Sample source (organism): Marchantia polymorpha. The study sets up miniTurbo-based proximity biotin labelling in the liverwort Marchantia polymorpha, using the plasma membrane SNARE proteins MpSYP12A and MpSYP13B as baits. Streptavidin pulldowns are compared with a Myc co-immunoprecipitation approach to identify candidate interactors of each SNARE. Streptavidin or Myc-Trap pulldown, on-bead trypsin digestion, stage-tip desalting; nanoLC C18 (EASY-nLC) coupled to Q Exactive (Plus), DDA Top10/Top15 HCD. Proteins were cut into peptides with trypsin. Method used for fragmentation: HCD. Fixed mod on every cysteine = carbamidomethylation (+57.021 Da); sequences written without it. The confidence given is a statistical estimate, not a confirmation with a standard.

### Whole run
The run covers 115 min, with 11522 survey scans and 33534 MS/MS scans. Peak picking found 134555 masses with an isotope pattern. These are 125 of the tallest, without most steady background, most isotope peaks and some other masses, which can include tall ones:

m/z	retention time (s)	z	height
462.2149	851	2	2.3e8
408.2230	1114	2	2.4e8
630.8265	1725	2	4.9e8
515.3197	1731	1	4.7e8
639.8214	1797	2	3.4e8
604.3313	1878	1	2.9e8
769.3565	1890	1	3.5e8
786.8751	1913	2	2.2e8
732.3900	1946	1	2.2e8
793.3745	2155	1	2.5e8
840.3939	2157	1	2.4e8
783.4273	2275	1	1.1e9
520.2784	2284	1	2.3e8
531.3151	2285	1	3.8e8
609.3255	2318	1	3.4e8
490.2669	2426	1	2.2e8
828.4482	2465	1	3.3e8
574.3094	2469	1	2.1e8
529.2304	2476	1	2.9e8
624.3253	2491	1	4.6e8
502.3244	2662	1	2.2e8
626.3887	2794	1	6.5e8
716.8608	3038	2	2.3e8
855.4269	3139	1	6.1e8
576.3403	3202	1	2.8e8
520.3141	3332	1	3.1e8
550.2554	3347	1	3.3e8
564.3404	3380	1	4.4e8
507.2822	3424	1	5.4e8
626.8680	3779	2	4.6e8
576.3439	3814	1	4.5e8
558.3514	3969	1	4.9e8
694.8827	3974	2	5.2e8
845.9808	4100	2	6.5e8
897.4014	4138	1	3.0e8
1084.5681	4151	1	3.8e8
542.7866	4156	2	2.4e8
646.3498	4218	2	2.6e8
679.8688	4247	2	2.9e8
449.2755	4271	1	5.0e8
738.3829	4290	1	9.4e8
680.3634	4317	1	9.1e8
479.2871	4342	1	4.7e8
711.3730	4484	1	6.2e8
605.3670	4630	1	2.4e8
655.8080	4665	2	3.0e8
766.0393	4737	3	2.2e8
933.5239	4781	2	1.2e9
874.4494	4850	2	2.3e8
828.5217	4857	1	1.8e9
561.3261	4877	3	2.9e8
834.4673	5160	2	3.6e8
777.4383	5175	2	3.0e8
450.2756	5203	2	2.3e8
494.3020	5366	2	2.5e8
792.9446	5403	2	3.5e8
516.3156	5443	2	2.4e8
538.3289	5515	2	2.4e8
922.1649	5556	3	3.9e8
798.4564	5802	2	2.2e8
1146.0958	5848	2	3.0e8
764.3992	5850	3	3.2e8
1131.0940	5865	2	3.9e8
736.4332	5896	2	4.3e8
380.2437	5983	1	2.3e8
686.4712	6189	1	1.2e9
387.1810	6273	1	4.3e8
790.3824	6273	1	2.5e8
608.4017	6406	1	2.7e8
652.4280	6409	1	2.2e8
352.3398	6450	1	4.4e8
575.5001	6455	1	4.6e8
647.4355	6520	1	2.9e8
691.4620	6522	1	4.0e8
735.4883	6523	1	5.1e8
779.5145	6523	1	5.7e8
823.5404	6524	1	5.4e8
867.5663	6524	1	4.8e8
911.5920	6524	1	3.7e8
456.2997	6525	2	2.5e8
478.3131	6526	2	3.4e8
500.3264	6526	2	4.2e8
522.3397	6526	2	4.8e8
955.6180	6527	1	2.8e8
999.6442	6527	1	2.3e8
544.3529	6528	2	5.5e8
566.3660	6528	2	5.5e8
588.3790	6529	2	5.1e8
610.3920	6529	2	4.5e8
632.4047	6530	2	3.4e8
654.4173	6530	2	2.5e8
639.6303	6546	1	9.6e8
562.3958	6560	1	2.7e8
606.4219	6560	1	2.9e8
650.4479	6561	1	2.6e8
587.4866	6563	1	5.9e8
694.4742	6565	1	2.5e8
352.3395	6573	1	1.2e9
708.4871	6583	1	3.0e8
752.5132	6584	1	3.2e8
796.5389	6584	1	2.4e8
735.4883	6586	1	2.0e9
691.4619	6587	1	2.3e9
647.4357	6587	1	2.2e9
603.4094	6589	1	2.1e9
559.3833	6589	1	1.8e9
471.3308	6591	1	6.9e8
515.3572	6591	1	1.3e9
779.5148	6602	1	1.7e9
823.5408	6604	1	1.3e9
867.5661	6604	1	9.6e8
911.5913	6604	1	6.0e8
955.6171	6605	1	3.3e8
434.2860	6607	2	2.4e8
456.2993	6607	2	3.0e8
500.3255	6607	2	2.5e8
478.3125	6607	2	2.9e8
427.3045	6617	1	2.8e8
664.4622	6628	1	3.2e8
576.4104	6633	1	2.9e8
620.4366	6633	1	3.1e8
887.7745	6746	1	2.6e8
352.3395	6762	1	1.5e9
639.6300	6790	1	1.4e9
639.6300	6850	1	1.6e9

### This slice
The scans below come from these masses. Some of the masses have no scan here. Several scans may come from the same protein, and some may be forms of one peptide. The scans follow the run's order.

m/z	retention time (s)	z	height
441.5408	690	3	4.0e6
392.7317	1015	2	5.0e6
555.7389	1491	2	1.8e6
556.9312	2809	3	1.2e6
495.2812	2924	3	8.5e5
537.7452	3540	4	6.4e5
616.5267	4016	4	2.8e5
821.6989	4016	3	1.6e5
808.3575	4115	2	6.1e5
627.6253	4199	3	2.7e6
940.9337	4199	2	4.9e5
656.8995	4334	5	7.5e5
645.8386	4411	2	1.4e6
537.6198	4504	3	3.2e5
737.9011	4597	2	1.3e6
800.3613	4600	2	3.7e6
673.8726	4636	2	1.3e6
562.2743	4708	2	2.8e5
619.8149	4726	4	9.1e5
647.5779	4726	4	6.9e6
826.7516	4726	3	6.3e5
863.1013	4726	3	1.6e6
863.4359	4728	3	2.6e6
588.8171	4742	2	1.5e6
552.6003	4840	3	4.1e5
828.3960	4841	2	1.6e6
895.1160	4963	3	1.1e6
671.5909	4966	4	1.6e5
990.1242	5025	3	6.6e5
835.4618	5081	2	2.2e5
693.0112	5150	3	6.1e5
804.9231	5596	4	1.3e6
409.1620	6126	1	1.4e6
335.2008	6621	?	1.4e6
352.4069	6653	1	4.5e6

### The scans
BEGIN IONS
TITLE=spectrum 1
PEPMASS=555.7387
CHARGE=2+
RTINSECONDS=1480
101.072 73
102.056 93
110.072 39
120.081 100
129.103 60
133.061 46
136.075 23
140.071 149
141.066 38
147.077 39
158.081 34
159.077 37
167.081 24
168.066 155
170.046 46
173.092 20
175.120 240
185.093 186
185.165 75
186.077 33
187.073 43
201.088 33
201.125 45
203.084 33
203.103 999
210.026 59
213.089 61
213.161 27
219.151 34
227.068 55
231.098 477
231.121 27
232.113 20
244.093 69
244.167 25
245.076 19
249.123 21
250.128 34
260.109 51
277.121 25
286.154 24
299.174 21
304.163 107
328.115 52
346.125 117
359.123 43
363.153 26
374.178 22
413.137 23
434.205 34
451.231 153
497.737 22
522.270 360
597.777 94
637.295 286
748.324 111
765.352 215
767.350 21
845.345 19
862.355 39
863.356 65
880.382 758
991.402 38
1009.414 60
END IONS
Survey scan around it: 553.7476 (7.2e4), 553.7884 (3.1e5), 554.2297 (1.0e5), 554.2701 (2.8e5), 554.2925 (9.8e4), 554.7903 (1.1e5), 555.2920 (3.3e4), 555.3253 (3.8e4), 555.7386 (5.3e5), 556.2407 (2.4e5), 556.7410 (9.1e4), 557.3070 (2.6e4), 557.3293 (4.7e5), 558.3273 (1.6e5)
Peptide matches:
- TEDQDAFER (very strong)
From: PCI domain-containing protein (AXG93_1217s1130, A0A176VU50)
Fragment annotation: Q immonium 101.072, E immonium 102.056, F immonium 120.081, DA-CO internal 159.077, y1+ 175.120, DA internal 187.073, a2+ 203.103, b2-H2O+ 213.089, ED-H2O internal 227.068, b2+ 231.098, DQ internal 244.093, ED internal 245.076, FE-CO internal 249.123, FE internal 277.121, y2-H2O+ 286.154, y2+ 304.163, b3-H2O+ 328.115, b3+ 346.125, DQD internal 359.123, y6-H2O++ 374.178, y3-NH3+ 434.205, y3+ 451.231, y4+ 522.270, y5+ 637.295, y6-NH3+ 748.324, y6+ 765.352, y7-NH3+ 863.356, y7+ 880.382

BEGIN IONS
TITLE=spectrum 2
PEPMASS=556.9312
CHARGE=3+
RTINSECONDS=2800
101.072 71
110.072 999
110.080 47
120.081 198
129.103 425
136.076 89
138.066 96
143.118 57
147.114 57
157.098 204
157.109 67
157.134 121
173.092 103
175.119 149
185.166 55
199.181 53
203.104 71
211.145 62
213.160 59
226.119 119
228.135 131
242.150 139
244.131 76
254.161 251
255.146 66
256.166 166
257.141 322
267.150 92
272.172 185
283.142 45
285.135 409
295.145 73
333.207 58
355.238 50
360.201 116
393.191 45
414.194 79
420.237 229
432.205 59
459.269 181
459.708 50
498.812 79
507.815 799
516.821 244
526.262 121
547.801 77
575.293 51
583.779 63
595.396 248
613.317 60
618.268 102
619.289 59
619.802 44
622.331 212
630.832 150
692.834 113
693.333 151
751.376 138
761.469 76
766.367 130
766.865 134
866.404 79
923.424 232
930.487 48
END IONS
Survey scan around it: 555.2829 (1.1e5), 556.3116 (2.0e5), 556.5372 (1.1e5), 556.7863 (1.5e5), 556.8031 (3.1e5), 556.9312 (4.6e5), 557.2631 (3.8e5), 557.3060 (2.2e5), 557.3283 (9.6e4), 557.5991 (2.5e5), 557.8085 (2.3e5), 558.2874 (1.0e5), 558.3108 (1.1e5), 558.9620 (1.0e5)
Peptide matches:
- HFFADKGDEYVNAR (very strong)
From: Uncharacterized protein (AXG93_885s1090, A0A176WCY1)
Fragment annotation: H immonium 110.072, F immonium 120.081, Y immonium 136.076, y1-H2O+ 157.109, y1+ 175.119, DK internal 244.131, a2+ 257.141, FF-CO internal 267.150, b2+ 285.135, FF internal 295.145, y3+ 360.201, b7-H2O++ 393.191, b3-H2O+ 414.194, b3+ 432.205, y4+ 459.269, b8++ 459.708, y9++ 526.262, y10++ 583.779, b5+ 618.268, y11++ 619.289, y5+ 622.331, y12++ 692.834, y12++ 13C 693.333, y6+ 751.376, y13++ 766.367, y13++ 13C 766.865, y7+ 866.404, y8+ 923.424

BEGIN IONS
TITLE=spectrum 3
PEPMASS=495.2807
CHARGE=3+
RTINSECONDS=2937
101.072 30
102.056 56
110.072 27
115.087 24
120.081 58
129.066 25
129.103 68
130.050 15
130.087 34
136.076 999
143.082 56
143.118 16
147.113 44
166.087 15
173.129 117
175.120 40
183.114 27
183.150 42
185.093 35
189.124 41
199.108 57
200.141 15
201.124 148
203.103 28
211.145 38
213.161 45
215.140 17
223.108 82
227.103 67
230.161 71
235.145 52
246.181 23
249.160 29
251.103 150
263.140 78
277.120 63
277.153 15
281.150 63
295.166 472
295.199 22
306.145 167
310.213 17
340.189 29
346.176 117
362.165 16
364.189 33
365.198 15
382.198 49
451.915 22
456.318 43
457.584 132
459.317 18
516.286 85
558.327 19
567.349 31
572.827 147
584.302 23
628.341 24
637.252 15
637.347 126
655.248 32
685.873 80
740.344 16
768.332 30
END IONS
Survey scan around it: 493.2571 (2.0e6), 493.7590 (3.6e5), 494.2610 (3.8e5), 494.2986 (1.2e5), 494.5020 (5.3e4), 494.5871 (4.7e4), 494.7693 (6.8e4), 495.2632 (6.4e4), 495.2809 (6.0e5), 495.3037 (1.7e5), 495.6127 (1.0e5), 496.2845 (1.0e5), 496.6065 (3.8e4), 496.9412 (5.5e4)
Peptide matches:
- LPELGLSEADKRR (strong)
From: Uncharacterized protein (AXG93_885s1090, A0A176WCY1)
Fragment annotation: E immonium 102.056, y1+ 175.120, a2+ 183.150, b2+ 211.145, y3++ 230.161, b3+ 340.189, y12+++ 457.584, y3+ 459.317, y9++ 516.286, y10++ 572.827, y11++ 637.347, y12++ 685.873

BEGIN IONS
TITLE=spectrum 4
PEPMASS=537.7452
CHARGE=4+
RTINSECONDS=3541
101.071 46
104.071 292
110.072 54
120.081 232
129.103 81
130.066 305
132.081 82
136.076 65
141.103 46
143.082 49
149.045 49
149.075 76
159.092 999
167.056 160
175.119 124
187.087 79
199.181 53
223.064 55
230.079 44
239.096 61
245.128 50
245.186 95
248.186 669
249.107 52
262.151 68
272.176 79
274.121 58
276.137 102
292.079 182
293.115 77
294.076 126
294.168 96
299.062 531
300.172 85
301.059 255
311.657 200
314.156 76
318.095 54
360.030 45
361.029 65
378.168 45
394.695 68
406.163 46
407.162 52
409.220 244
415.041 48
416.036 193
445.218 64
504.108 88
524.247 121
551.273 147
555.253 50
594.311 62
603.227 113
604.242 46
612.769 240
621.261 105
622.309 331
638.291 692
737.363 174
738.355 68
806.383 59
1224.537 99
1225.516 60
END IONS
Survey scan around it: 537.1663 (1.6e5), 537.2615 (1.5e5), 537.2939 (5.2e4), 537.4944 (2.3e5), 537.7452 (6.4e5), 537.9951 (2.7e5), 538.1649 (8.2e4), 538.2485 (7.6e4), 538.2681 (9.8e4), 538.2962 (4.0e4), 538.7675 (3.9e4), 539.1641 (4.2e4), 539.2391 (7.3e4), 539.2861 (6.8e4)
Peptide matches:
- RHQEAPSTSDDWVNDFSR selected as M+1 (very strong)
From: Uncharacterized protein (AXG93_885s1090, A0A176WCY1)
Fragment annotation: Q immonium 101.071, H immonium 110.072, F immonium 120.081, W immonium 159.092, y1+ 175.119, ND internal 230.079, y2-NH3+ 245.128, y2+ 262.151, b4++ 276.137, b2+ 294.168, b5++ 311.657, SDD internal 318.095, b7-H2O++ 394.695, y3+ 409.220, b8-H2O++ 445.218, y4+ 524.247, b4+ 551.273, b10++ 555.253, a5+ 594.311, PSTSDD internal 603.227, b11++ 612.769, y5-NH3+ 621.261, b5+ 622.309, y5+ 638.291, y6+ 737.363, b7+ 806.383, b11+ 1224.537

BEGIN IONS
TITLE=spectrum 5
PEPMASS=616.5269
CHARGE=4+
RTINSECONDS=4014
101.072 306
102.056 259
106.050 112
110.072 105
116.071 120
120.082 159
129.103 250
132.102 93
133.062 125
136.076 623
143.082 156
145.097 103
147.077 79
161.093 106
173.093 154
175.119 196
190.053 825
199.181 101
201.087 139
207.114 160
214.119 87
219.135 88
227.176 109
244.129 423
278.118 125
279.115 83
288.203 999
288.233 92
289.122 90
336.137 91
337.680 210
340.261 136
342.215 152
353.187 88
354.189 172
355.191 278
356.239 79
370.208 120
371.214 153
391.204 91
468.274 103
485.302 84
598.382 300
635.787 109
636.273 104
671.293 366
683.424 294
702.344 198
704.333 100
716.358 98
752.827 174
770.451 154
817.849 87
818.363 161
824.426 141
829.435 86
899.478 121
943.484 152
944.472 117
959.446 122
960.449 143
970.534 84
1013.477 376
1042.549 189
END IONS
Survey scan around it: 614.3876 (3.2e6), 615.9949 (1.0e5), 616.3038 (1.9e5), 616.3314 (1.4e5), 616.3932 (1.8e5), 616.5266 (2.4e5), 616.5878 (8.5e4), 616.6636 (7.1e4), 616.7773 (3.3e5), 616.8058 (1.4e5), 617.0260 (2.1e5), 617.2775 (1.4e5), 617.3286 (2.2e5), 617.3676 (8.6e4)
Peptide matches:
- STDRELQEYAAEDHNDWDIR (strong)
From: PCI domain-containing protein (AXG93_1217s1130, A0A176VU50)
Fragment annotation: Q immonium 101.072, E immonium 102.056, H immonium 110.072, Y immonium 136.076, a2+ 161.093, y1+ 175.119, y2+ 288.203, y11++ 671.293, b6+ 702.344, y5+ 704.333, y12++ 752.827, b8+ 959.446, b8+ 13C 960.449

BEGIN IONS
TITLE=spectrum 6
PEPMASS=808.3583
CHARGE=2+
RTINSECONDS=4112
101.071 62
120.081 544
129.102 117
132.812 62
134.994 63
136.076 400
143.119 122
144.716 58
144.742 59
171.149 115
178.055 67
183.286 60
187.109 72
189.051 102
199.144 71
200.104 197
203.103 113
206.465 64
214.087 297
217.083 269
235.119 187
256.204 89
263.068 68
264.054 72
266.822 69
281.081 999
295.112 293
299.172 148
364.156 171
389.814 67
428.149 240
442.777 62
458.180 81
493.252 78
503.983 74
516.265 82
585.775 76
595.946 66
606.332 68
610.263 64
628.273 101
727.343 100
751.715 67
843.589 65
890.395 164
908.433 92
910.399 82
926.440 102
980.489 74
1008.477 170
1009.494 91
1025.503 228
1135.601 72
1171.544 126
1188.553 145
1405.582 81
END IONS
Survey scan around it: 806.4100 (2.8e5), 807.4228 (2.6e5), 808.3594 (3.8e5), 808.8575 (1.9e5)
Peptide matches:
- QAVPHETYVYFM[Oxidation]D (very strong)
From: PCI domain-containing protein (AXG93_1217s1130, A0A176VU50)
Fragment annotation: a1+ 101.071, F immonium 120.081, Y immonium 136.076, b2+ 200.104, y2-CH4SO+ 217.083, PH internal 235.119, y2-H2O+ 263.068, y2+ 281.081, FM[Oxidation] internal 295.112, b3+ 299.172, y3+ 428.149, b5-NH3+ 516.265, b10-H2O++ 585.775, PHETY internal 628.273, PHETYV internal 727.343, y7-CH4SO+ 890.395, b8-H2O+ 908.433, b8+ 926.440, b9-NH3+ 1008.477, b9+ 1025.503, b10-NH3+ 1171.544

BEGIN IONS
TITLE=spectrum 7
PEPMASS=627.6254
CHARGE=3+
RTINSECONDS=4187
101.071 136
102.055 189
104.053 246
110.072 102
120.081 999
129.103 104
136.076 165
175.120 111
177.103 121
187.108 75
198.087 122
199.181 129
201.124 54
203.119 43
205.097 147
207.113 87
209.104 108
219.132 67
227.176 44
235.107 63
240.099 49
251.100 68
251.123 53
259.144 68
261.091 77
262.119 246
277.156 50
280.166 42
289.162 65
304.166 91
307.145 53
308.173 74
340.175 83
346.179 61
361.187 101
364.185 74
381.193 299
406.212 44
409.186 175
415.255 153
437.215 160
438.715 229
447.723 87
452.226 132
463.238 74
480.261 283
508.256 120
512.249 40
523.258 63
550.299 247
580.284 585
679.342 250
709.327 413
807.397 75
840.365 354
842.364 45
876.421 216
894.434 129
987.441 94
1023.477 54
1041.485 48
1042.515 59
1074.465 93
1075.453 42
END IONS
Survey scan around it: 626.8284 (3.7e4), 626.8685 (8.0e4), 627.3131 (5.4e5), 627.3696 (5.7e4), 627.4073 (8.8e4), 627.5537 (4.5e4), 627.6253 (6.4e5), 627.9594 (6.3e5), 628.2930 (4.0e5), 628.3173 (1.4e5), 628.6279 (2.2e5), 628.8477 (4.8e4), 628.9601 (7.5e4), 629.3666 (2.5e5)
Peptide matches:
- HAVELEQSFMEGAYNR (very strong)
From: PCI domain-containing protein (AXG93_1217s1130, A0A176VU50)
Fragment annotation: Q immonium 101.071, E immonium 102.055, M immonium 104.053, H immonium 110.072, F immonium 120.081, Y immonium 136.076, y1+ 175.120, SF-CO internal 207.113, b2+ 209.104, SF internal 235.107, ME internal 261.091, y2+ 289.162, b3+ 308.173, b6++ 340.175, b4+ 437.215, b8-H2O++ 438.715, b8++ 447.723, y3+ 452.226, b9-H2O++ 512.249, y4+ 523.258, b5+ 550.299, y5+ 580.284, b6+ 679.342, y6+ 709.327, b7+ 807.397, y7+ 840.365, b8-H2O+ 876.421, b8+ 894.434, y8+ 987.441, y9+ 1074.465

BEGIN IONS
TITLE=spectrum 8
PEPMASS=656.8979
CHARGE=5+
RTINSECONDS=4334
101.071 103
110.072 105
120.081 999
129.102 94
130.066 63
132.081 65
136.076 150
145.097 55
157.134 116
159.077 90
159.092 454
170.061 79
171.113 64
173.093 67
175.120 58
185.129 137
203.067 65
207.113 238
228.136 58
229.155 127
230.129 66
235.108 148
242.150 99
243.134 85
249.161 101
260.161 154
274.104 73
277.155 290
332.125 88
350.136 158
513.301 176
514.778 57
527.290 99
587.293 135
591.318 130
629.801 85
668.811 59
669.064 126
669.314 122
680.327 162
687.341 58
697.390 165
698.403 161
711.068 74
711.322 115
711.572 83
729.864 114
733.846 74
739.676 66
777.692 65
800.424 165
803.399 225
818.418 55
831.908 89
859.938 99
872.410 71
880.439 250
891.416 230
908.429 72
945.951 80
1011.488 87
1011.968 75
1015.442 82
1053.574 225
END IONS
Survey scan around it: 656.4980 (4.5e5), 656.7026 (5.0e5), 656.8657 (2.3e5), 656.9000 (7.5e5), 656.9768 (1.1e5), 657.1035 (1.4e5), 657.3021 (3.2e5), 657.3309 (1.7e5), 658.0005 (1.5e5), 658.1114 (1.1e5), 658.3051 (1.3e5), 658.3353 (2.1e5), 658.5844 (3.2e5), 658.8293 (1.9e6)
Peptide matches:
- FSDAWGDAVN[Deamidated]GHMMPPVAHHDREQEAAFR selected as M+1 (moderate)
- FSDAWGDAVNGHMMPPVAHHDREQEAAFR selected as M+2 (very weak)
A deamidated peptide is hard to tell from a heavier isotope of the unmodified one.
From: Uncharacterized protein (AXG93_885s1090, A0A176WCY1)
Fragment annotation (top candidate): Q immonium 101.071, H immonium 110.072, F immonium 120.081, W immonium 159.092, y1+ 175.120, a2+ 207.113, b2+ 235.108, SDA internal 274.104, b3-H2O+ 332.125, b3+ 350.136, y15+++ 587.293, y10++ 629.801, y12++ 733.846, y20+++ 777.692, y14++ 831.908, y15++ 880.439, y16++ 945.951, y17++ 1011.488

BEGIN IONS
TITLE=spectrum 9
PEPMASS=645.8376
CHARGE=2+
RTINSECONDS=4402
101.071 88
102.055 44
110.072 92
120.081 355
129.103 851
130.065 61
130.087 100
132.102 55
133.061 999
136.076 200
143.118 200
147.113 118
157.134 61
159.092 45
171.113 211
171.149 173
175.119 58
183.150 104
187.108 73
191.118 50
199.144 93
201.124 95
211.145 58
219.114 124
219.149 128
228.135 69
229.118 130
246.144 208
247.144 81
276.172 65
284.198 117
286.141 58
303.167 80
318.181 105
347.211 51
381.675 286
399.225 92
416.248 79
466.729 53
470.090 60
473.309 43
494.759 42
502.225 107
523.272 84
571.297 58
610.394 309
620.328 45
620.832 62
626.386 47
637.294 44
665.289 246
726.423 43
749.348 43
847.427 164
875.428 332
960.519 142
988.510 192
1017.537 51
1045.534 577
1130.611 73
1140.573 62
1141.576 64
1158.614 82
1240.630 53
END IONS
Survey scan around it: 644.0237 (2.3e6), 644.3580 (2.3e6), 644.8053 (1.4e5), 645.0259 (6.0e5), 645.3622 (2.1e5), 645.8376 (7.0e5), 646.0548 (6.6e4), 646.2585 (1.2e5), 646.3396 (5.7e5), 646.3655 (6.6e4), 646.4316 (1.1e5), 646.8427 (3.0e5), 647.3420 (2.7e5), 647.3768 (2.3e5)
Peptide matches:
- SREEYPILGLN (very strong)
From: PCI domain-containing protein (AXG93_1217s1130, A0A176VU50)
Fragment annotation: E immonium 102.055, y1+ 133.061, Y immonium 136.076, LG-CO internal 143.118, LG internal 171.113, PI-CO internal 183.150, PI internal 211.145, y2-H2O+ 228.135, y2-NH3+ 229.118, y2+ 246.144, ILG internal 284.198, y3-NH3+ 286.141, y3+ 303.167, b6++ 381.675, y4-NH3+ 399.225, y4+ 416.248, b8++ 494.759, b4+ 502.225, b9++ 523.272, b10-NH3++ 571.297, y6+ 626.386, a5+ 637.294, b5+ 665.289, a7+ 847.427, b7+ 875.428, a8+ 960.519, b8+ 988.510, a9+ 1017.537, b9+ 1045.534, b10+ 1158.614

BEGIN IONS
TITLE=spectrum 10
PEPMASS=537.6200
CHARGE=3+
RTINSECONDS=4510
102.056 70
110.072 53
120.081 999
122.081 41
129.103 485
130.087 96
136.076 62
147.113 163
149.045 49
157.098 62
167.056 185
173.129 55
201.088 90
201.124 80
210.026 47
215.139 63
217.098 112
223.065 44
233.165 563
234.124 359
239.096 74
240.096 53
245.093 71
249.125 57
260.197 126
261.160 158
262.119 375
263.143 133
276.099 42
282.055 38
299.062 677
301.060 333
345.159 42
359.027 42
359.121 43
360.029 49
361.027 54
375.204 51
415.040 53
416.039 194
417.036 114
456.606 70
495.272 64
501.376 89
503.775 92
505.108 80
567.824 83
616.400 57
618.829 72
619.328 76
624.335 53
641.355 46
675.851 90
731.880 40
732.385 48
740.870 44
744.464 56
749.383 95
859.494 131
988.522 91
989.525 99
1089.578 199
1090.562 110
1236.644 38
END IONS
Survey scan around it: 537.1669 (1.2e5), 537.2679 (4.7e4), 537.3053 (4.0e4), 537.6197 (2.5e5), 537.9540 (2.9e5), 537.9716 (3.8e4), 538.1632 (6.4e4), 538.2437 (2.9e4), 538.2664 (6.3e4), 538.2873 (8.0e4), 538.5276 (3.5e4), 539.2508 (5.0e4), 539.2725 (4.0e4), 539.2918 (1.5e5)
Peptide matches:
- IFNFTEDQDLKIK (very strong)
From: Uncharacterized protein (AXG93_2727s1350, A0A176VBT1)
Fragment annotation: E immonium 102.056, F immonium 120.081, y1-H2O+ 129.103, y1-NH3+ 130.087, y1+ 147.113, a2+ 233.165, y2+ 260.197, b2+ 261.160, DQD internal 359.121, b3+ 375.204, y4+ 501.376, y5+ 616.400, y10++ 618.829, y10++ 13C 619.328, y11++ 675.851, y12-NH3++ 740.870, y6+ 744.464, y12++ 749.383, y7+ 859.494, y8+ 988.522, y8+ 13C 989.525, y9+ 1089.578, y10+ 1236.644

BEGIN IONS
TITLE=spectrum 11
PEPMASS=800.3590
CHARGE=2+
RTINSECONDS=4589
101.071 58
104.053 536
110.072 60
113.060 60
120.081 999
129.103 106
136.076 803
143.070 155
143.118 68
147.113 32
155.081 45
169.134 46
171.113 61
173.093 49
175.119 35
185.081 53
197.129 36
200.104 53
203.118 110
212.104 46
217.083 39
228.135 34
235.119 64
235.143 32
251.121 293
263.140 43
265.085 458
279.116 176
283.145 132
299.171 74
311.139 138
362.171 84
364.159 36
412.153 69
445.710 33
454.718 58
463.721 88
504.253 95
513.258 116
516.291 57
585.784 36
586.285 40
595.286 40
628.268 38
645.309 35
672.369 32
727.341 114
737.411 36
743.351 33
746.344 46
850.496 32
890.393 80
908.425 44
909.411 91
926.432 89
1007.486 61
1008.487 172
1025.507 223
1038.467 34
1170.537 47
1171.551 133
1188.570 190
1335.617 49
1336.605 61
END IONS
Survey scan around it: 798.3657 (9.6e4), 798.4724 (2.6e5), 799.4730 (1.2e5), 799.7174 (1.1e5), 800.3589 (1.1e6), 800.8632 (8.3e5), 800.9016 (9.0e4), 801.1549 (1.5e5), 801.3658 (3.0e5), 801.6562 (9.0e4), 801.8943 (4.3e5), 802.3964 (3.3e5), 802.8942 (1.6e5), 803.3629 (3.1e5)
Compared with scan 6, the neutral mass is about 16.00 Da lighter. The peaks in common include scan 6's b2+, b3+, b8+ and b9+. Moved by the same mass: that scan's y2+ to 265.085, y3+ to 412.153.
Peptide matches:
- QAVPHETYVYFMD (very strong)
From: PCI domain-containing protein (AXG93_1217s1130, A0A176VU50)
Fragment annotation: a1+ 101.071, M immonium 104.053, H immonium 110.072, F immonium 120.081, Y immonium 136.076, AV-CO internal 143.118, VP-CO internal 169.134, AV internal 171.113, VP internal 197.129, b2+ 200.104, PH internal 235.119, YV-CO internal 235.143, FM-CO internal 251.121, YV internal 263.140, y2+ 265.085, FM internal 279.116, YF-CO internal 283.145, b3+ 299.171, YF internal 311.139, PHE internal 364.159, y3+ 412.153, b8-H2O++ 454.718, b8++ 463.721, b9-H2O++ 504.253, b9++ 513.258, b10-H2O++ 585.784, b10-NH3++ 586.285, b6-NH3+ 645.309, PHETYV internal 727.341, b7-NH3+ 746.344, b8-H2O+ 908.425, b8-NH3+ 909.411, b8+ 926.432, b9-H2O+ 1007.486, b9-NH3+ 1008.487, b9+ 1025.507, b10-NH3+ 1171.551, b10+ 1188.570, b11+ 1335.617

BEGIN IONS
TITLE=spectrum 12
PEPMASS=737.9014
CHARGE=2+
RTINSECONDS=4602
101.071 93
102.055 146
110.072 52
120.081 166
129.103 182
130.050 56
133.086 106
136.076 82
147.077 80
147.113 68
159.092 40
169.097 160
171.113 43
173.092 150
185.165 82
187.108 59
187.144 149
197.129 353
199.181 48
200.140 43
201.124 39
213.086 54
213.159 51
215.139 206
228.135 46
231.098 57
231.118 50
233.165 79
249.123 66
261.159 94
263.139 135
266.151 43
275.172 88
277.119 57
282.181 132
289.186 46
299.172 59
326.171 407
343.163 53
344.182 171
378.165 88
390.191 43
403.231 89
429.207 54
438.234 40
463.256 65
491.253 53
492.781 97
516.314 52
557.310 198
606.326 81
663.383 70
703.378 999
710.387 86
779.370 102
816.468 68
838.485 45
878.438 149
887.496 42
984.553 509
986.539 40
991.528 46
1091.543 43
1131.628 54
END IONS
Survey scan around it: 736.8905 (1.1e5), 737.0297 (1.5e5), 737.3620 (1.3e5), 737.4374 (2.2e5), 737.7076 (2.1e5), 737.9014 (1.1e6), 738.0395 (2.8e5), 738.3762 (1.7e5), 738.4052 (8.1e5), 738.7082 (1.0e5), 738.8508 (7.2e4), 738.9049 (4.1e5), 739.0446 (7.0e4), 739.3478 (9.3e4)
Peptide matches:
- LTEFPALPPAYKQ (very strong)
From: PCI domain-containing protein (AXG93_1217s1130, A0A176VU50)
Fragment annotation: Q immonium 101.071, E immonium 102.055, F immonium 120.081, y1-NH3+ 130.050, Y immonium 136.076, y1+ 147.077, PA internal 169.097, a2+ 187.144, b2-H2O+ 197.129, TE-H2O internal 213.086, b2+ 215.139, TE internal 231.098, EF-CO internal 249.123, PPA internal 266.151, y2+ 275.172, EF internal 277.119, PAL internal 282.181, b3-H2O+ 326.171, b3+ 344.182, TEF internal 378.165, y3+ 438.234, a4+ 463.256, b4+ 491.253, y9++ 492.781, PPAYK internal 557.310, y5+ 606.326, y6+ 703.378, y7+ 816.468, y8+ 887.496, y9+ 984.553, y10+ 1131.628

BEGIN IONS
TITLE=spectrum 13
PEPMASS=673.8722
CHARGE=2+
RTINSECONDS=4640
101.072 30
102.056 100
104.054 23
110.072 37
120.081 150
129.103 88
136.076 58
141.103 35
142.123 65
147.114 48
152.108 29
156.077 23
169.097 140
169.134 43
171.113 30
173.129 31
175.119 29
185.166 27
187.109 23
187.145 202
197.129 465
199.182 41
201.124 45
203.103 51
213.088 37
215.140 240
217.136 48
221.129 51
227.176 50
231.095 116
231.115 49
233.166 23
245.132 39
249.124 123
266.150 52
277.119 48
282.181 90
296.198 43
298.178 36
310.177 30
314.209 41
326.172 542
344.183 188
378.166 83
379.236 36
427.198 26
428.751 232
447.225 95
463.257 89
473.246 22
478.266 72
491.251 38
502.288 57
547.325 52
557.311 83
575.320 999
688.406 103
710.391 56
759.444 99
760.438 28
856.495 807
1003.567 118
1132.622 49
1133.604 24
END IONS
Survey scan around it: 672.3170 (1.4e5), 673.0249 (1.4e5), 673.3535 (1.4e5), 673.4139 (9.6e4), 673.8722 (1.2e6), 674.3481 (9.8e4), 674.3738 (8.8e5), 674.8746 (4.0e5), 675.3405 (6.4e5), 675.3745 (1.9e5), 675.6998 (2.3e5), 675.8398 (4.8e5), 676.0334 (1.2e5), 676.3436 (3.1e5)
Compared with scan 12, this peptide measures about 128.06 Da lighter. Recurring here: scan 12's b2+, b3+ and b4+. Moved by the same mass: that scan's y2+ to 147.114 (y1+ here), y3+ to 310.177 (y2+ here), y5+ to 478.266 (y4+ here), y6+ to 575.320 (y5+ here), y7+ to 688.406 (y6+ here).
Peptide matches:
- LTEFPALPPAYK (very strong)
From: PCI domain-containing protein (AXG93_1217s1130, A0A176VU50)
Fragment annotation: E immonium 102.056, F immonium 120.081, y1-H2O+ 129.103, Y immonium 136.076, PA-CO internal 141.103, y1+ 147.114, PA internal 169.097, a2+ 187.145, b2-H2O+ 197.129, b2+ 215.140, EF-CO internal 249.124, PPA internal 266.150, EF internal 277.119, PAL internal 282.181, y2+ 310.177, b3-H2O+ 326.172, b3+ 344.183, TEF internal 378.166, PALP internal 379.236, y8++ 428.751, a4+ 463.257, b4-H2O+ 473.246, y4+ 478.266, b4+ 491.251, y9++ 502.288, PALPPA internal 547.325, y5+ 575.320, y6+ 688.406, y7+ 759.444, y8+ 856.495, y9+ 1003.567

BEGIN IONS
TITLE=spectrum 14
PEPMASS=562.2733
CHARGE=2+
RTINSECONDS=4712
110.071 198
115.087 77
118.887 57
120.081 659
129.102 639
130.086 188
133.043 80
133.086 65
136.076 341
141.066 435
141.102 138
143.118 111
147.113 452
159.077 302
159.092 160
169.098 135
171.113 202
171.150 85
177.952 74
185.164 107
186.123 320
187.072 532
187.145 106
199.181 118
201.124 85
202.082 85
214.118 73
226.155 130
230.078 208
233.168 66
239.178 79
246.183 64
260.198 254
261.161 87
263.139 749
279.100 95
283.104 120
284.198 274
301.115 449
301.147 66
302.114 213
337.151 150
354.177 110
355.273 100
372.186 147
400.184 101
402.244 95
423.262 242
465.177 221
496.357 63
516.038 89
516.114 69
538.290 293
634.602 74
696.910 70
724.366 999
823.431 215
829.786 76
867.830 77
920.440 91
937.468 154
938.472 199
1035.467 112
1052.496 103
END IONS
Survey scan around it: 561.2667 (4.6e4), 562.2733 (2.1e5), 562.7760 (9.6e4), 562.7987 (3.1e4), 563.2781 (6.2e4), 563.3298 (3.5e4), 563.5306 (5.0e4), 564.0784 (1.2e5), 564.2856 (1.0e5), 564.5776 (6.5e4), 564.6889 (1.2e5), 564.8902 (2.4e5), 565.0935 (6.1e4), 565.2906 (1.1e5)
Peptide matches:
- ADNVWDYLK (very strong)
From: Uncharacterized protein (AXG93_885s1090, A0A176WCY1)
Fragment annotation: y1-H2O+ 129.102, y1-NH3+ 130.086, Y immonium 136.076, y1+ 147.113, a2+ 159.077, W immonium 159.092, NV-CO internal 186.123, b2+ 187.072, DN-CO internal 202.082, NV internal 214.118, DN internal 230.078, y2+ 260.198, DY internal 279.100, b3-H2O+ 283.104, b3+ 301.115, WD internal 302.114, y5-NH3++ 354.177, a4+ 372.186, b4+ 400.184, y3+ 423.262, WDY internal 465.177, y4+ 538.290, y5+ 724.366, y6+ 823.431, y7-NH3+ 920.440, y7+ 937.468, y8-NH3+ 1035.467, y8+ 1052.496

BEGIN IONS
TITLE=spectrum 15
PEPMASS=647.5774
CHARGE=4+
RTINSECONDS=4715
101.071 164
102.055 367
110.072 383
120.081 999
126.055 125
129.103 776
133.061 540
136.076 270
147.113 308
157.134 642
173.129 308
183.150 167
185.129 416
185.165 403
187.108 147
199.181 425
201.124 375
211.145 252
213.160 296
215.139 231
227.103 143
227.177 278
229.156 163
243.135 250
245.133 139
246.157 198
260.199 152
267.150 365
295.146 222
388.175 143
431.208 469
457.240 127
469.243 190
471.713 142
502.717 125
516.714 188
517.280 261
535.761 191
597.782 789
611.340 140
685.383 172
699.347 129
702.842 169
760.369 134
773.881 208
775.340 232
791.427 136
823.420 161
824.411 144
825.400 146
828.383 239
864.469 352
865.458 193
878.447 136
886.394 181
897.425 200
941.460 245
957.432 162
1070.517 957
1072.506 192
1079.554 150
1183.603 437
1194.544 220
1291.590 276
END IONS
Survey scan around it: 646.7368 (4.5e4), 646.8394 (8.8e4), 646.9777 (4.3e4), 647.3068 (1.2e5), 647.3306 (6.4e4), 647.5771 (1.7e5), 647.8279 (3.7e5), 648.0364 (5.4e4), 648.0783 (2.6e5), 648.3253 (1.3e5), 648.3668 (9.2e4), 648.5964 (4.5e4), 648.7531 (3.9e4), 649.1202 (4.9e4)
Peptide matches:
- IAEFHTELELLPPEAHENPCIK (very strong)
From: PCI domain-containing protein (AXG93_1217s1130, A0A176VU50)
Fragment annotation: E immonium 102.055, H immonium 110.072, F immonium 120.081, y1-H2O+ 129.103, y1+ 147.113, a2+ 157.134, LP-CO internal 183.150, b2+ 185.129, LL-CO internal 199.181, LP internal 211.145, EL-CO internal 215.139, PE internal 227.103, LL internal 227.177, EL internal 243.135, y2+ 260.199, y11+++ 431.208, y4+ 517.280, b9++ 535.761, y10++ 597.782, b6+ 699.347, y12++ 702.842, y6+ 760.369, y21+++ 825.400, b7+ 828.383, y7+ 897.425, b8+ 941.460, b9+ 1070.517, b10+ 1183.603, y10+ 1194.544, y11+ 1291.590

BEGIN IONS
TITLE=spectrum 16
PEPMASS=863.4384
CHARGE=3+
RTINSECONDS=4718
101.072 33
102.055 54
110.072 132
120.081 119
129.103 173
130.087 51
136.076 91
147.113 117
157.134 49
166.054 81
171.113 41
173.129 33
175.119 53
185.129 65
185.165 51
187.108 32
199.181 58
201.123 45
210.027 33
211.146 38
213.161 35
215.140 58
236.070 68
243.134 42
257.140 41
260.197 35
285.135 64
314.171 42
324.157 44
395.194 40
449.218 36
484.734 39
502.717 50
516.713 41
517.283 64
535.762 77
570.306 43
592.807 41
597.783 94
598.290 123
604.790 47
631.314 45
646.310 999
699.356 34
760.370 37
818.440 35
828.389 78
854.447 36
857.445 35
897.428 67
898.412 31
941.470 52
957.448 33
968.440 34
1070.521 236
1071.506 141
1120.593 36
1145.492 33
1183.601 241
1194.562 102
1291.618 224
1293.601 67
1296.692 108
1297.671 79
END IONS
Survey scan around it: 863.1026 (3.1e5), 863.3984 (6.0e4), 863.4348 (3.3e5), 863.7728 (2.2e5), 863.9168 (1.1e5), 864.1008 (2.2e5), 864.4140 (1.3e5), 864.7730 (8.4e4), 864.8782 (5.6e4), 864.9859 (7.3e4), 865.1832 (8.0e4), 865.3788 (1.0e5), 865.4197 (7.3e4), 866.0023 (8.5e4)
Peptide matches:
- IAEFHTELELLPPEAHENPCIK selected as M+1 (very strong)
From: PCI domain-containing protein (AXG93_1217s1130, A0A176VU50)
Fragment annotation: E immonium 102.055, H immonium 110.072, F immonium 120.081, y1-H2O+ 129.103, y1-NH3+ 130.087, y1+ 147.113, a2+ 157.134, b2+ 185.129, LP internal 211.146, EL-CO internal 215.140, EL internal 243.134, FH-CO internal 257.140, y2+ 260.197, FH internal 285.135, b3+ 314.171, PPE internal 324.157, PPEA internal 395.194, y7++ 449.218, y8++ 484.734, y4+ 517.283, b9++ 535.762, y10++ 597.783, y11++ 646.310, b6+ 699.356, y6+ 760.370, b7+ 828.389, y7+ 897.428, b8+ 941.470, b9+ 1070.521, b10+ 1183.601, y10+ 1194.562, y11+ 1291.618, b11+ 1296.692

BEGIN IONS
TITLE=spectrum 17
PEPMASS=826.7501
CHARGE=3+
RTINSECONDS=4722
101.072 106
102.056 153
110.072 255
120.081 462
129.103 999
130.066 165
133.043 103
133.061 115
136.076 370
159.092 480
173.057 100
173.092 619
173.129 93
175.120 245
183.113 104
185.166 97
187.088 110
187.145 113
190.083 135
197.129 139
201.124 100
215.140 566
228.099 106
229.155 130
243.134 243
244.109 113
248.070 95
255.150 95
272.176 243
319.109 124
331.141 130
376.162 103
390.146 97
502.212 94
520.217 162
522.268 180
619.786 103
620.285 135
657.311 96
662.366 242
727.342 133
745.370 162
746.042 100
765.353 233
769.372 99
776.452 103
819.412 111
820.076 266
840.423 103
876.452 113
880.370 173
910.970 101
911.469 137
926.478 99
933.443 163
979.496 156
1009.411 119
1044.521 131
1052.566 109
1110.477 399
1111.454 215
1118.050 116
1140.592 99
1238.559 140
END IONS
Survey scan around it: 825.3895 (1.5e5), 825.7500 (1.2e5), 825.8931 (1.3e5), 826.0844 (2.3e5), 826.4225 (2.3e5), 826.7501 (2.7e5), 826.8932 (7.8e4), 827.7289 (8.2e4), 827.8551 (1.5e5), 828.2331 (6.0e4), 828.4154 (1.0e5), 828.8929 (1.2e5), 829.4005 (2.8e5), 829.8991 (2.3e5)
Peptide matches:
- EIFEHAIVLSVKTEDQDAFER selected as M+2 (very strong)
From: PCI domain-containing protein (AXG93_1217s1130, A0A176VU50)
Fragment annotation: Q immonium 101.072, a1+ 102.056, H immonium 110.072, F immonium 120.081, y1+ 175.120, a2+ 215.140, b2+ 243.134, y4+ 522.268, y10++ 619.786, y10++ 13C 620.285, b6+ 727.342, y19+++ 745.370, y6+ 765.353, y13++ 769.372, parent-H2O+++ 820.076, b7+ 840.423, y7+ 880.370, y16++ 910.970, b16-H2O++ 911.469, y17++ 979.496, y8+ 1009.411, b9+ 1052.566, y9+ 1110.477, y10+ 1238.559

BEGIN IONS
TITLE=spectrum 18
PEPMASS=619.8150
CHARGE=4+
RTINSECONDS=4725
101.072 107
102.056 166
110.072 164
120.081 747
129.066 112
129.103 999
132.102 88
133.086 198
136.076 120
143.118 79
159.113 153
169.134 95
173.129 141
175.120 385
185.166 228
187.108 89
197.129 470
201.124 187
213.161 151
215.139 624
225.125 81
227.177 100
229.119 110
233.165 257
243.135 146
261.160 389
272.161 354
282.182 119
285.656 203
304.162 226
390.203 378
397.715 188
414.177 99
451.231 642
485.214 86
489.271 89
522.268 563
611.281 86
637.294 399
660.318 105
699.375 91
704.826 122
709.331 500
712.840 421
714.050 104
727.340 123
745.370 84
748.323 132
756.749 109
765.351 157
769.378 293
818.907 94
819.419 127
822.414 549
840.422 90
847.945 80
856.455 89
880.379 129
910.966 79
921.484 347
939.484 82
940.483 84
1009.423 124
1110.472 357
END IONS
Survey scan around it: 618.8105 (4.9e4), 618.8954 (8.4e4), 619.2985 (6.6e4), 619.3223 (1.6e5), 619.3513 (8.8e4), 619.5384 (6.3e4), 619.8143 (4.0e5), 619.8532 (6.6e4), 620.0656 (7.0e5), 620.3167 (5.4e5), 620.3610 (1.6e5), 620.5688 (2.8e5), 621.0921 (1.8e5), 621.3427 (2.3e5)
Relative to scan 1, the neutral mass is about 1365.77 Da heavier. Shared peaks include that scan's y1+, y2+, y3+, y4+, y5+, y6+ and y7+.
Peptide matches:
- EIFEHAIVLSVKTEDQDAFER (very strong)
From: PCI domain-containing protein (AXG93_1217s1130, A0A176VU50)
Fragment annotation: Q immonium 101.072, a1+ 102.056, H immonium 110.072, F immonium 120.081, SV-CO internal 159.113, LS-CO internal 173.129, y1+ 175.120, IV-CO internal 185.166, SV internal 187.108, LS internal 201.124, IV internal 213.161, a2+ 215.139, b2-H2O+ 225.125, IF-CO internal 233.165, b2+ 243.135, IF internal 261.160, y2+ 304.162, b3+ 390.203, FEH internal 414.177, y3+ 451.231, FEHA internal 485.214, y4+ 522.268, y10-NH3++ 611.281, y5+ 637.294, y11-H2O++ 660.318, b6-H2O+ 709.331, y12++ 712.840, b6+ 727.340, y19+++ 745.370, y6-NH3+ 748.323, y6+ 765.351, y13++ 769.378, y14++ 818.907, b7-H2O+ 822.414, b7+ 840.422, b15-NH3++ 847.945, b15++ 856.455, y7+ 880.379, y16++ 910.966, b8-H2O+ 921.484, b8+ 939.484, b8+ 13C 940.483, y8+ 1009.423, y9+ 1110.472

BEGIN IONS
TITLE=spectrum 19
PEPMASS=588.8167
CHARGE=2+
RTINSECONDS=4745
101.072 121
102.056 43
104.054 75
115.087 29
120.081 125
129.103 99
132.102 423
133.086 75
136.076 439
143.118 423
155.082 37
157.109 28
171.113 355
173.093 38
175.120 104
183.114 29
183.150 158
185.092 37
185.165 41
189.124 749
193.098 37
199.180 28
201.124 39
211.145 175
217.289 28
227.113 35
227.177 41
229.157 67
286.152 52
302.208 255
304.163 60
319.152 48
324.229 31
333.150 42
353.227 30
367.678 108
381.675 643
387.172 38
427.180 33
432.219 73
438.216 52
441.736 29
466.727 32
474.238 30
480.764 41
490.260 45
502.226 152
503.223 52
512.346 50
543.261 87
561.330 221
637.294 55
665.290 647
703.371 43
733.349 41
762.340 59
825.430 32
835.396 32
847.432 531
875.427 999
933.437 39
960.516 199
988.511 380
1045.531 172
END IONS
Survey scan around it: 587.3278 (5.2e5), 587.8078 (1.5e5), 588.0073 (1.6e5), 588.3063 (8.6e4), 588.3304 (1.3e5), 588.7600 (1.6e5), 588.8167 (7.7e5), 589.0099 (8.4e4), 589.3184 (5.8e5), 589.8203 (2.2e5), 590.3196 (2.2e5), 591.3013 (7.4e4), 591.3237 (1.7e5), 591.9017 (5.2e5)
Relative to scan 9, the neutral mass is about 114.04 Da lighter. Shared peaks include scan 9's b4+, b5+, b6++, b7+, b8+ and b9+. Moved by the same mass: that scan's y2+ to 132.102 (y1+ here), y3+ to 189.124 (y2+ here), y4+ to 302.208 (y3+ here), y6+ to 512.346 (y5+ here).
Peptide matches:
- SREEYPILGL (very strong)
From: PCI domain-containing protein (AXG93_1217s1130, A0A176VU50)
Fragment annotation: E immonium 102.056, y1+ 132.102, Y immonium 136.076, y2-H2O+ 171.113, PI-CO internal 183.150, y2+ 189.124, IL-CO internal 199.180, PI internal 211.145, b2-NH3+ 227.113, IL internal 227.177, RE internal 286.152, y3+ 302.208, PIL internal 324.229, b5++ 333.150, b6++ 381.675, b7++ 438.216, b4+ 502.226, y5+ 512.346, a5+ 637.294, b5+ 665.290, b6+ 762.340, a7+ 847.432, b7+ 875.427, a8+ 960.516, b8+ 988.511, b9+ 1045.531

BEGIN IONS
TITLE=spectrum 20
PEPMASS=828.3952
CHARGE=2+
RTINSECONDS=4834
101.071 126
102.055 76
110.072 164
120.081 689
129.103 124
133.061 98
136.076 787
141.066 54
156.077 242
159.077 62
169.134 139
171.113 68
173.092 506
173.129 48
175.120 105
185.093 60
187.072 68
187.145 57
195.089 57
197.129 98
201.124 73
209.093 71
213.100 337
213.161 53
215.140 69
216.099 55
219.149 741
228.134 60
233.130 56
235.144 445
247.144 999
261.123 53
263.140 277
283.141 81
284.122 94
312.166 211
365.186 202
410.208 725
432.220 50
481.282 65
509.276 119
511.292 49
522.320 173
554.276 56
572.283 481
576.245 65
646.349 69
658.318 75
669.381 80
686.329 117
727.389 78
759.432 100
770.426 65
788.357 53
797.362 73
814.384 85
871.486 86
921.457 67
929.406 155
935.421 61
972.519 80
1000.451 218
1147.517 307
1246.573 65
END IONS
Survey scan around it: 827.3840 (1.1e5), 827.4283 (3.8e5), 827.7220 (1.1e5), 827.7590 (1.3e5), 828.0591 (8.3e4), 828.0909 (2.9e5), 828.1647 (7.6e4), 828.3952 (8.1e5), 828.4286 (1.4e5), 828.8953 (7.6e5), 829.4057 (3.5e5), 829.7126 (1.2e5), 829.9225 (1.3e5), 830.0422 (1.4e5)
Peptide matches:
- FVYVFADQNPYVGH (very strong)
From: Uncharacterized protein (AXG93_885s1090, A0A176WCY1)
Fragment annotation: Q immonium 101.071, H immonium 110.072, F immonium 120.081, Y immonium 136.076, y1+ 156.077, AD-CO internal 159.077, AD internal 187.072, y2-H2O+ 195.089, y2+ 213.100, a2+ 219.149, PY-CO internal 233.130, VY-CO internal 235.144, b2+ 247.144, PY internal 261.123, VY internal 263.140, y3+ 312.166, b3+ 410.208, a4+ 481.282, b4+ 509.276, y5+ 572.283, y6+ 686.329, y7-NH3+ 797.362, y7+ 814.384, y8+ 929.406, y9+ 1000.451, y10+ 1147.517

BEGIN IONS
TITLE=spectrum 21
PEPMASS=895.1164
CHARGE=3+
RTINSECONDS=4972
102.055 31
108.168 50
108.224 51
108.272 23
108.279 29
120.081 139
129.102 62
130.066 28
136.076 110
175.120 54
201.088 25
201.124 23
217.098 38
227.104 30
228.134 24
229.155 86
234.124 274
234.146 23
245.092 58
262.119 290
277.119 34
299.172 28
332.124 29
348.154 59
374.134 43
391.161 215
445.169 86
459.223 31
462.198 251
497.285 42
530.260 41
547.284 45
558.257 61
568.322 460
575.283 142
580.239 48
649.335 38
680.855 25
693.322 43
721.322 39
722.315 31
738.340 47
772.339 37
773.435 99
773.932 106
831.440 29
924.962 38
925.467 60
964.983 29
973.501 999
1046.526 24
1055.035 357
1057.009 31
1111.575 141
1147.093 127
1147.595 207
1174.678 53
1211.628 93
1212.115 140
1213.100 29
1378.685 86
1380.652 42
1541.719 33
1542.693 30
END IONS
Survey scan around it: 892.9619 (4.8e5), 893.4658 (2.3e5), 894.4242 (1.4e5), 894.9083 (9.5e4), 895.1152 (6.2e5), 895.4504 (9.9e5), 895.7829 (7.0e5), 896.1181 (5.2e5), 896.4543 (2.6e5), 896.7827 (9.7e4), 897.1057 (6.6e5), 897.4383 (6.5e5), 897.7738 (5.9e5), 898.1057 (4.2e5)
Peptide matches:
- NFEALYPGMDSAGRPPLALDAPPQR (strong)
From: Uncharacterized protein (AXG93_885s1090, A0A176WCY1)
Fragment annotation: E immonium 102.055, F immonium 120.081, Y immonium 136.076, y1+ 175.120, EA internal 201.088, a2+ 234.124, b2-NH3+ 245.092, b2+ 262.119, FE internal 277.119, FEA internal 348.154, b3-NH3+ 374.134, b3+ 391.161, b4-NH3+ 445.169, b4+ 462.198, y4+ 497.285, b5-NH3+ 558.257, y5+ 568.322, b5+ 575.283, b6-NH3+ 721.322, b6+ 738.340, y15++ 773.435, y15++ 13C 773.932, y18++ 924.962, y18++ 13C 925.467, y19-NH3++ 964.983, y19++ 973.501, y20-NH3++ 1046.526, y20++ 1055.035, y21++ 1111.575, y22++ 1147.093, y22++ 13C 1147.595, y23++ 1211.628

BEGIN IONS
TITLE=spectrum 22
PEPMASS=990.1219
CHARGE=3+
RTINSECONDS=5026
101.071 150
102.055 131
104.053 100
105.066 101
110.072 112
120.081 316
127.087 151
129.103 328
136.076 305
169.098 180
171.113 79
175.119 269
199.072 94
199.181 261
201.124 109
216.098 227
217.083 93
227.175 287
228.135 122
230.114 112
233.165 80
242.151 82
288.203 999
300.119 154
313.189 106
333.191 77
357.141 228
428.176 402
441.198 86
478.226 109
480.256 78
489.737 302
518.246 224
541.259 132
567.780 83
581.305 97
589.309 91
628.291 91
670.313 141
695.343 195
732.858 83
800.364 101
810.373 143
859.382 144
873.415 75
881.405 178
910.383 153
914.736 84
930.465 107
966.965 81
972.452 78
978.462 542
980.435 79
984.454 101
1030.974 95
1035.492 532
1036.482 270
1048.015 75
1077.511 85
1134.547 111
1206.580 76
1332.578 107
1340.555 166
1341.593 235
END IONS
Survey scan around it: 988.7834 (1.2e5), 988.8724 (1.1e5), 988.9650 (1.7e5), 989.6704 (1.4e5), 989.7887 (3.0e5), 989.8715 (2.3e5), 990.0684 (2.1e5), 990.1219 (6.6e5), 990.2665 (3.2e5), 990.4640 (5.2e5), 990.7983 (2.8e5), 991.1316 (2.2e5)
Peptide matches:
- ILMFSTDRELQ[Deamidated]EYAAEDHNDWDIR (weak)
- ILMFSTDRELQEYAAEDHNDWDIR selected as M+1 (very weak)
A deamidated peptide is hard to tell from a heavier isotope of the unmodified one.
From: PCI domain-containing protein (AXG93_1217s1130, A0A176VU50), if the peptide is right
Fragment annotation (top candidate): E immonium 102.055, M immonium 104.053, H immonium 110.072, F immonium 120.081, Y immonium 136.076, y1+ 175.119, a2+ 199.181, b2+ 227.175, y2+ 288.203, y7++ 478.226, y4+ 589.309, b12++ 732.858, y6-H2O+ 800.364, y22+++ 914.736, parent-NH3+++ 984.454, b22-NH3++ 1332.578, y11+ 1341.593

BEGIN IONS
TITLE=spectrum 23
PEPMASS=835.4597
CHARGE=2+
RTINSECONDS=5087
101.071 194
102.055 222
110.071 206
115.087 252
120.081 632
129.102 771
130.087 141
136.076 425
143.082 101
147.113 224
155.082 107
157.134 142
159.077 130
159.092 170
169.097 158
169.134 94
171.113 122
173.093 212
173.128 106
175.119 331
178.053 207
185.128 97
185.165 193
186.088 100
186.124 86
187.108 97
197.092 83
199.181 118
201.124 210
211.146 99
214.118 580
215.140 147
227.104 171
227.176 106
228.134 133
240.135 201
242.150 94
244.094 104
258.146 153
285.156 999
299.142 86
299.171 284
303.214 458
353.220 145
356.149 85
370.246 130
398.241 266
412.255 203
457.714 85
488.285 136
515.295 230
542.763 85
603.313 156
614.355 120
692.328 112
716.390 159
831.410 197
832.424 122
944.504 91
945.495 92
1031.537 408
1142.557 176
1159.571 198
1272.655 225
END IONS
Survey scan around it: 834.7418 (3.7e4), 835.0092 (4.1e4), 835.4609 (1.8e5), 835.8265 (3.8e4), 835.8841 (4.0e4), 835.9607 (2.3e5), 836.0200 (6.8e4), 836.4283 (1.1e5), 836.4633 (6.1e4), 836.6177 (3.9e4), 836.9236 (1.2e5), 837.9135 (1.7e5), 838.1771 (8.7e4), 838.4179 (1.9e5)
Peptide matches:
- VNALLQSLDIDNNLK (very strong)
From: Uncharacterized protein (AXG93_885s1090, A0A176WCY1)
Fragment annotation: Q immonium 101.071, y1-H2O+ 129.102, y1-NH3+ 130.087, y1+ 147.113, a2+ 186.124, b2-NH3+ 197.092, b2+ 214.118, b3+ 285.156, NAL internal 299.171, a4+ 370.246, b4+ 398.241, NALL internal 412.255, y4+ 488.285, y5+ 603.313, y6+ 716.390, y7+ 831.410, y8+ 944.504, y9+ 1031.537, y10-NH3+ 1142.557, y11+ 1272.655

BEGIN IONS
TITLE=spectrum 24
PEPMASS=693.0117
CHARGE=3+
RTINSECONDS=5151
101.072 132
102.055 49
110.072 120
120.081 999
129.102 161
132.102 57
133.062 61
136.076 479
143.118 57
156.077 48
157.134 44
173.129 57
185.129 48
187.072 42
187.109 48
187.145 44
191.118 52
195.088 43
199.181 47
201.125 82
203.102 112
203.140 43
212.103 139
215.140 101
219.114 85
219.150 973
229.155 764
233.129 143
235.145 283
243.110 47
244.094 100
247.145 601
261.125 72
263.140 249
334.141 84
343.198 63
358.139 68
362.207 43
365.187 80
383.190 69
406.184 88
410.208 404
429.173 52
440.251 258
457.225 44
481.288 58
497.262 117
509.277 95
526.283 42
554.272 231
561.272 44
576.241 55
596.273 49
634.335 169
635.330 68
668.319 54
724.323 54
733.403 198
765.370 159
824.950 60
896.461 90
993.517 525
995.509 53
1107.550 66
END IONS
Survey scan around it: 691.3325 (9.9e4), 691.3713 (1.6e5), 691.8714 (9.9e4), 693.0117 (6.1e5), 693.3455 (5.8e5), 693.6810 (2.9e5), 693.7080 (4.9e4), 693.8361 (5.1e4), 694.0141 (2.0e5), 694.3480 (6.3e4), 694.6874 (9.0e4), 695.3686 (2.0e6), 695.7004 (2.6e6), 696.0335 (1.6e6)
Against scan 20, this peptide measures about 421.24 Da heavier. Shared peaks include scan 20's b2+, b3+ and b4+. Moved by the same mass: scan 20's y2+ to 634.335 (y6+ here), y3+ to 733.403 (y7+ here), y5+ to 993.517 (y9+ here).
Peptide matches:
- FVYVFADQNPYVGHPNPL (very strong)
From: Uncharacterized protein (AXG93_885s1090, A0A176WCY1)
Fragment annotation: Q immonium 101.072, H immonium 110.072, F immonium 120.081, y1+ 132.102, Y immonium 136.076, AD internal 187.072, FA-CO internal 191.118, GH internal 195.088, NP internal 212.103, FA internal 219.114, a2+ 219.150, y2+ 229.155, PY-CO internal 233.129, VY-CO internal 235.145, QN internal 243.110, DQ internal 244.094, b2+ 247.145, PY internal 261.125, VY internal 263.140, FAD internal 334.141, y3+ 343.198, DQN internal 358.139, VYV internal 362.207, GHPN internal 406.184, b3+ 410.208, ADQN internal 429.173, y4+ 440.251, y9++ 497.262, b4+ 509.277, PYVGH internal 554.272, y6+ 634.335, y7+ 733.403, y8+ 896.461, y9+ 993.517

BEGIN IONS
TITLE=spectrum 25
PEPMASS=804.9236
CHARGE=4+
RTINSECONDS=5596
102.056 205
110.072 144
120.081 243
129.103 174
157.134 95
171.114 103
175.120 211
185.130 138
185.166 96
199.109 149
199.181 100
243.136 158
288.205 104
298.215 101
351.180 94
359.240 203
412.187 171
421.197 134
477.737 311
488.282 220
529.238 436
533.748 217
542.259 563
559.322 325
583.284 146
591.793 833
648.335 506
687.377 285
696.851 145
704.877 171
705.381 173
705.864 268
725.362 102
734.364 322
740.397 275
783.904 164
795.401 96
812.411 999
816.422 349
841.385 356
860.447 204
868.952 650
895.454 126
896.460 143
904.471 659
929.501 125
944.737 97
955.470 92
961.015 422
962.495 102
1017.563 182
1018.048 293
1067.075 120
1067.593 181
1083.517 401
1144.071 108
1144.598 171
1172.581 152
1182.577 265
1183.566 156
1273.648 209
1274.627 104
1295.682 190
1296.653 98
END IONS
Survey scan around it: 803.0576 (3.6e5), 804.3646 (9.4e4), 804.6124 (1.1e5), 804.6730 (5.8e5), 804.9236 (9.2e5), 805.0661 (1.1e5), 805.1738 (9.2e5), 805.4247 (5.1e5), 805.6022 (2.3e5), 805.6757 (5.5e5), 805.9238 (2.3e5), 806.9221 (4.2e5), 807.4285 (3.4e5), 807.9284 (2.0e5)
Peptide matches:
- ARDADPTNLEVLLALGVGHTNELEQAEALR selected as M+1 (very strong)
From: Uncharacterized protein (AXG93_885s1090, A0A176WCY1)
Fragment annotation: E immonium 102.056, H immonium 110.072, LA-CO internal 157.134, LG internal 171.114, y1+ 175.120, LA internal 185.130, PT internal 199.109, LE internal 243.136, y2+ 288.205, LLA internal 298.215, GVGH internal 351.180, y3+ 359.240, b8-H2O++ 412.187, b8++ 421.197, b9++ 477.737, y4+ 488.282, b5+ 529.238, b10-NH3++ 533.748, b10++ 542.259, y5+ 559.322, b11-NH3++ 583.284, b11++ 591.793, b12++ 648.335, y6+ 687.377, y12-H2O++ 696.851, b13++ 704.877, b13++ 13C 705.381, y12++ 705.864, y13-H2O++ 725.362, y13++ 734.364, b14++ 740.397, y14++ 783.904, y15++ 812.411, y7+ 816.422, b8+ 841.385, y16-NH3++ 860.447, y16++ 868.952, y17-H2O++ 895.454, y17++ 904.471, y8+ 929.501, y18++ 961.015, y19++ 1017.563, y20++ 1067.075, b10+ 1083.517, y10+ 1172.581, b11+ 1182.577, y11+ 1273.648, b12+ 1295.682

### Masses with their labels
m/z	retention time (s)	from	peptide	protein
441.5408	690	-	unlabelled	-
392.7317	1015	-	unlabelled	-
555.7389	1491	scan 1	TEDQDAFER	PCI domain-containing protein (A0A176VU50)
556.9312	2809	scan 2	HFFADKGDEYVNAR	Uncharacterized protein (A0A176WCY1)
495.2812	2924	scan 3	LPELGLSEADKRR	Uncharacterized protein (A0A176WCY1)
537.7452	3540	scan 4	RHQEAPSTSDDWVNDFSR selected as M+1	Uncharacterized protein (A0A176WCY1)
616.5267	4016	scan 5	STDRELQEYAAEDHNDWDIR	PCI domain-containing protein (A0A176VU50)
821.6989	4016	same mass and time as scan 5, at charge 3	STDRELQEYAAEDHNDWDIR	PCI domain-containing protein (A0A176VU50)
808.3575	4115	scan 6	QAVPHETYVYFM[Oxidation]D	PCI domain-containing protein (A0A176VU50)
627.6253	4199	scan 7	HAVELEQSFMEGAYNR	PCI domain-containing protein (A0A176VU50)
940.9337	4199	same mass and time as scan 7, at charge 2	HAVELEQSFMEGAYNR	PCI domain-containing protein (A0A176VU50)
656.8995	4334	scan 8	FSDAWGDAVN[Deamidated]GHMMPPVAHHDREQEAAFR selected as M+1 (uncertain)	Uncharacterized protein (A0A176WCY1)
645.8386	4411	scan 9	SREEYPILGLN	PCI domain-containing protein (A0A176VU50)
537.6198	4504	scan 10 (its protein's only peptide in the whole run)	IFNFTEDQDLKIK	Uncharacterized protein (A0A176VBT1) (rests on one peptide)
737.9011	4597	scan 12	LTEFPALPPAYKQ	PCI domain-containing protein (A0A176VU50)
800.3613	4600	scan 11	QAVPHETYVYFMD	PCI domain-containing protein (A0A176VU50)
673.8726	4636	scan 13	LTEFPALPPAYK	PCI domain-containing protein (A0A176VU50)
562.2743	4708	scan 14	ADNVWDYLK	Uncharacterized protein (A0A176WCY1)
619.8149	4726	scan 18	EIFEHAIVLSVKTEDQDAFER	PCI domain-containing protein (A0A176VU50)
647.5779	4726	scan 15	IAEFHTELELLPPEAHENPCIK	PCI domain-containing protein (A0A176VU50)
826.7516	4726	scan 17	EIFEHAIVLSVKTEDQDAFER selected as M+2	PCI domain-containing protein (A0A176VU50)
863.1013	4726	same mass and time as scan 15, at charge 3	IAEFHTELELLPPEAHENPCIK	PCI domain-containing protein (A0A176VU50)
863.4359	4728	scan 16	IAEFHTELELLPPEAHENPCIK selected as M+1	PCI domain-containing protein (A0A176VU50)
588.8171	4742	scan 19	SREEYPILGL	PCI domain-containing protein (A0A176VU50)
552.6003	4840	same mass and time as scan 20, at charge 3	FVYVFADQNPYVGH	Uncharacterized protein (A0A176WCY1)
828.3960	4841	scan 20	FVYVFADQNPYVGH	Uncharacterized protein (A0A176WCY1)
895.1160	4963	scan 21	NFEALYPGMDSAGRPPLALDAPPQR	Uncharacterized protein (A0A176WCY1)
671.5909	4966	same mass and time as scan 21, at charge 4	NFEALYPGMDSAGRPPLALDAPPQR	Uncharacterized protein (A0A176WCY1)
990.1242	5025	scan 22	ILMFSTDRELQ[Deamidated]EYAAEDHNDWDIR (uncertain)	PCI domain-containing protein (A0A176VU50), if the peptide is right
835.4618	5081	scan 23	VNALLQSLDIDNNLK	Uncharacterized protein (A0A176WCY1)
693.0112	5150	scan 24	FVYVFADQNPYVGHPNPL	Uncharacterized protein (A0A176WCY1)
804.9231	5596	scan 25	ARDADPTNLEVLLALGVGHTNELEQAEALR selected as M+1	Uncharacterized protein (A0A176WCY1)
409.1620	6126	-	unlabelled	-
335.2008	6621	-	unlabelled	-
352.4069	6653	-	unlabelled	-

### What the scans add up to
- Scans 1, 5, 6, 7, 9, 11, 12, 13, 15, 16, 17, 18 and 19: 10 peptides of PCI domain-containing protein (AXG93_1217s1130, A0A176VU50). These scans cover residues 38-50, 63-83, 102-112, 122-159, 165-177 and 210-229 of its 267 residues. Scan 22 may belong here too.
- Scans 2, 3, 4, 8, 14, 20, 21, 23, 24 and 25: 10 peptides of Uncharacterized protein (AXG93_885s1090, A0A176WCY1). These scans cover residues 97-150, 174-186, 197-225, 402-419, 470-487, 543-572 and 716-724 of its 753 residues.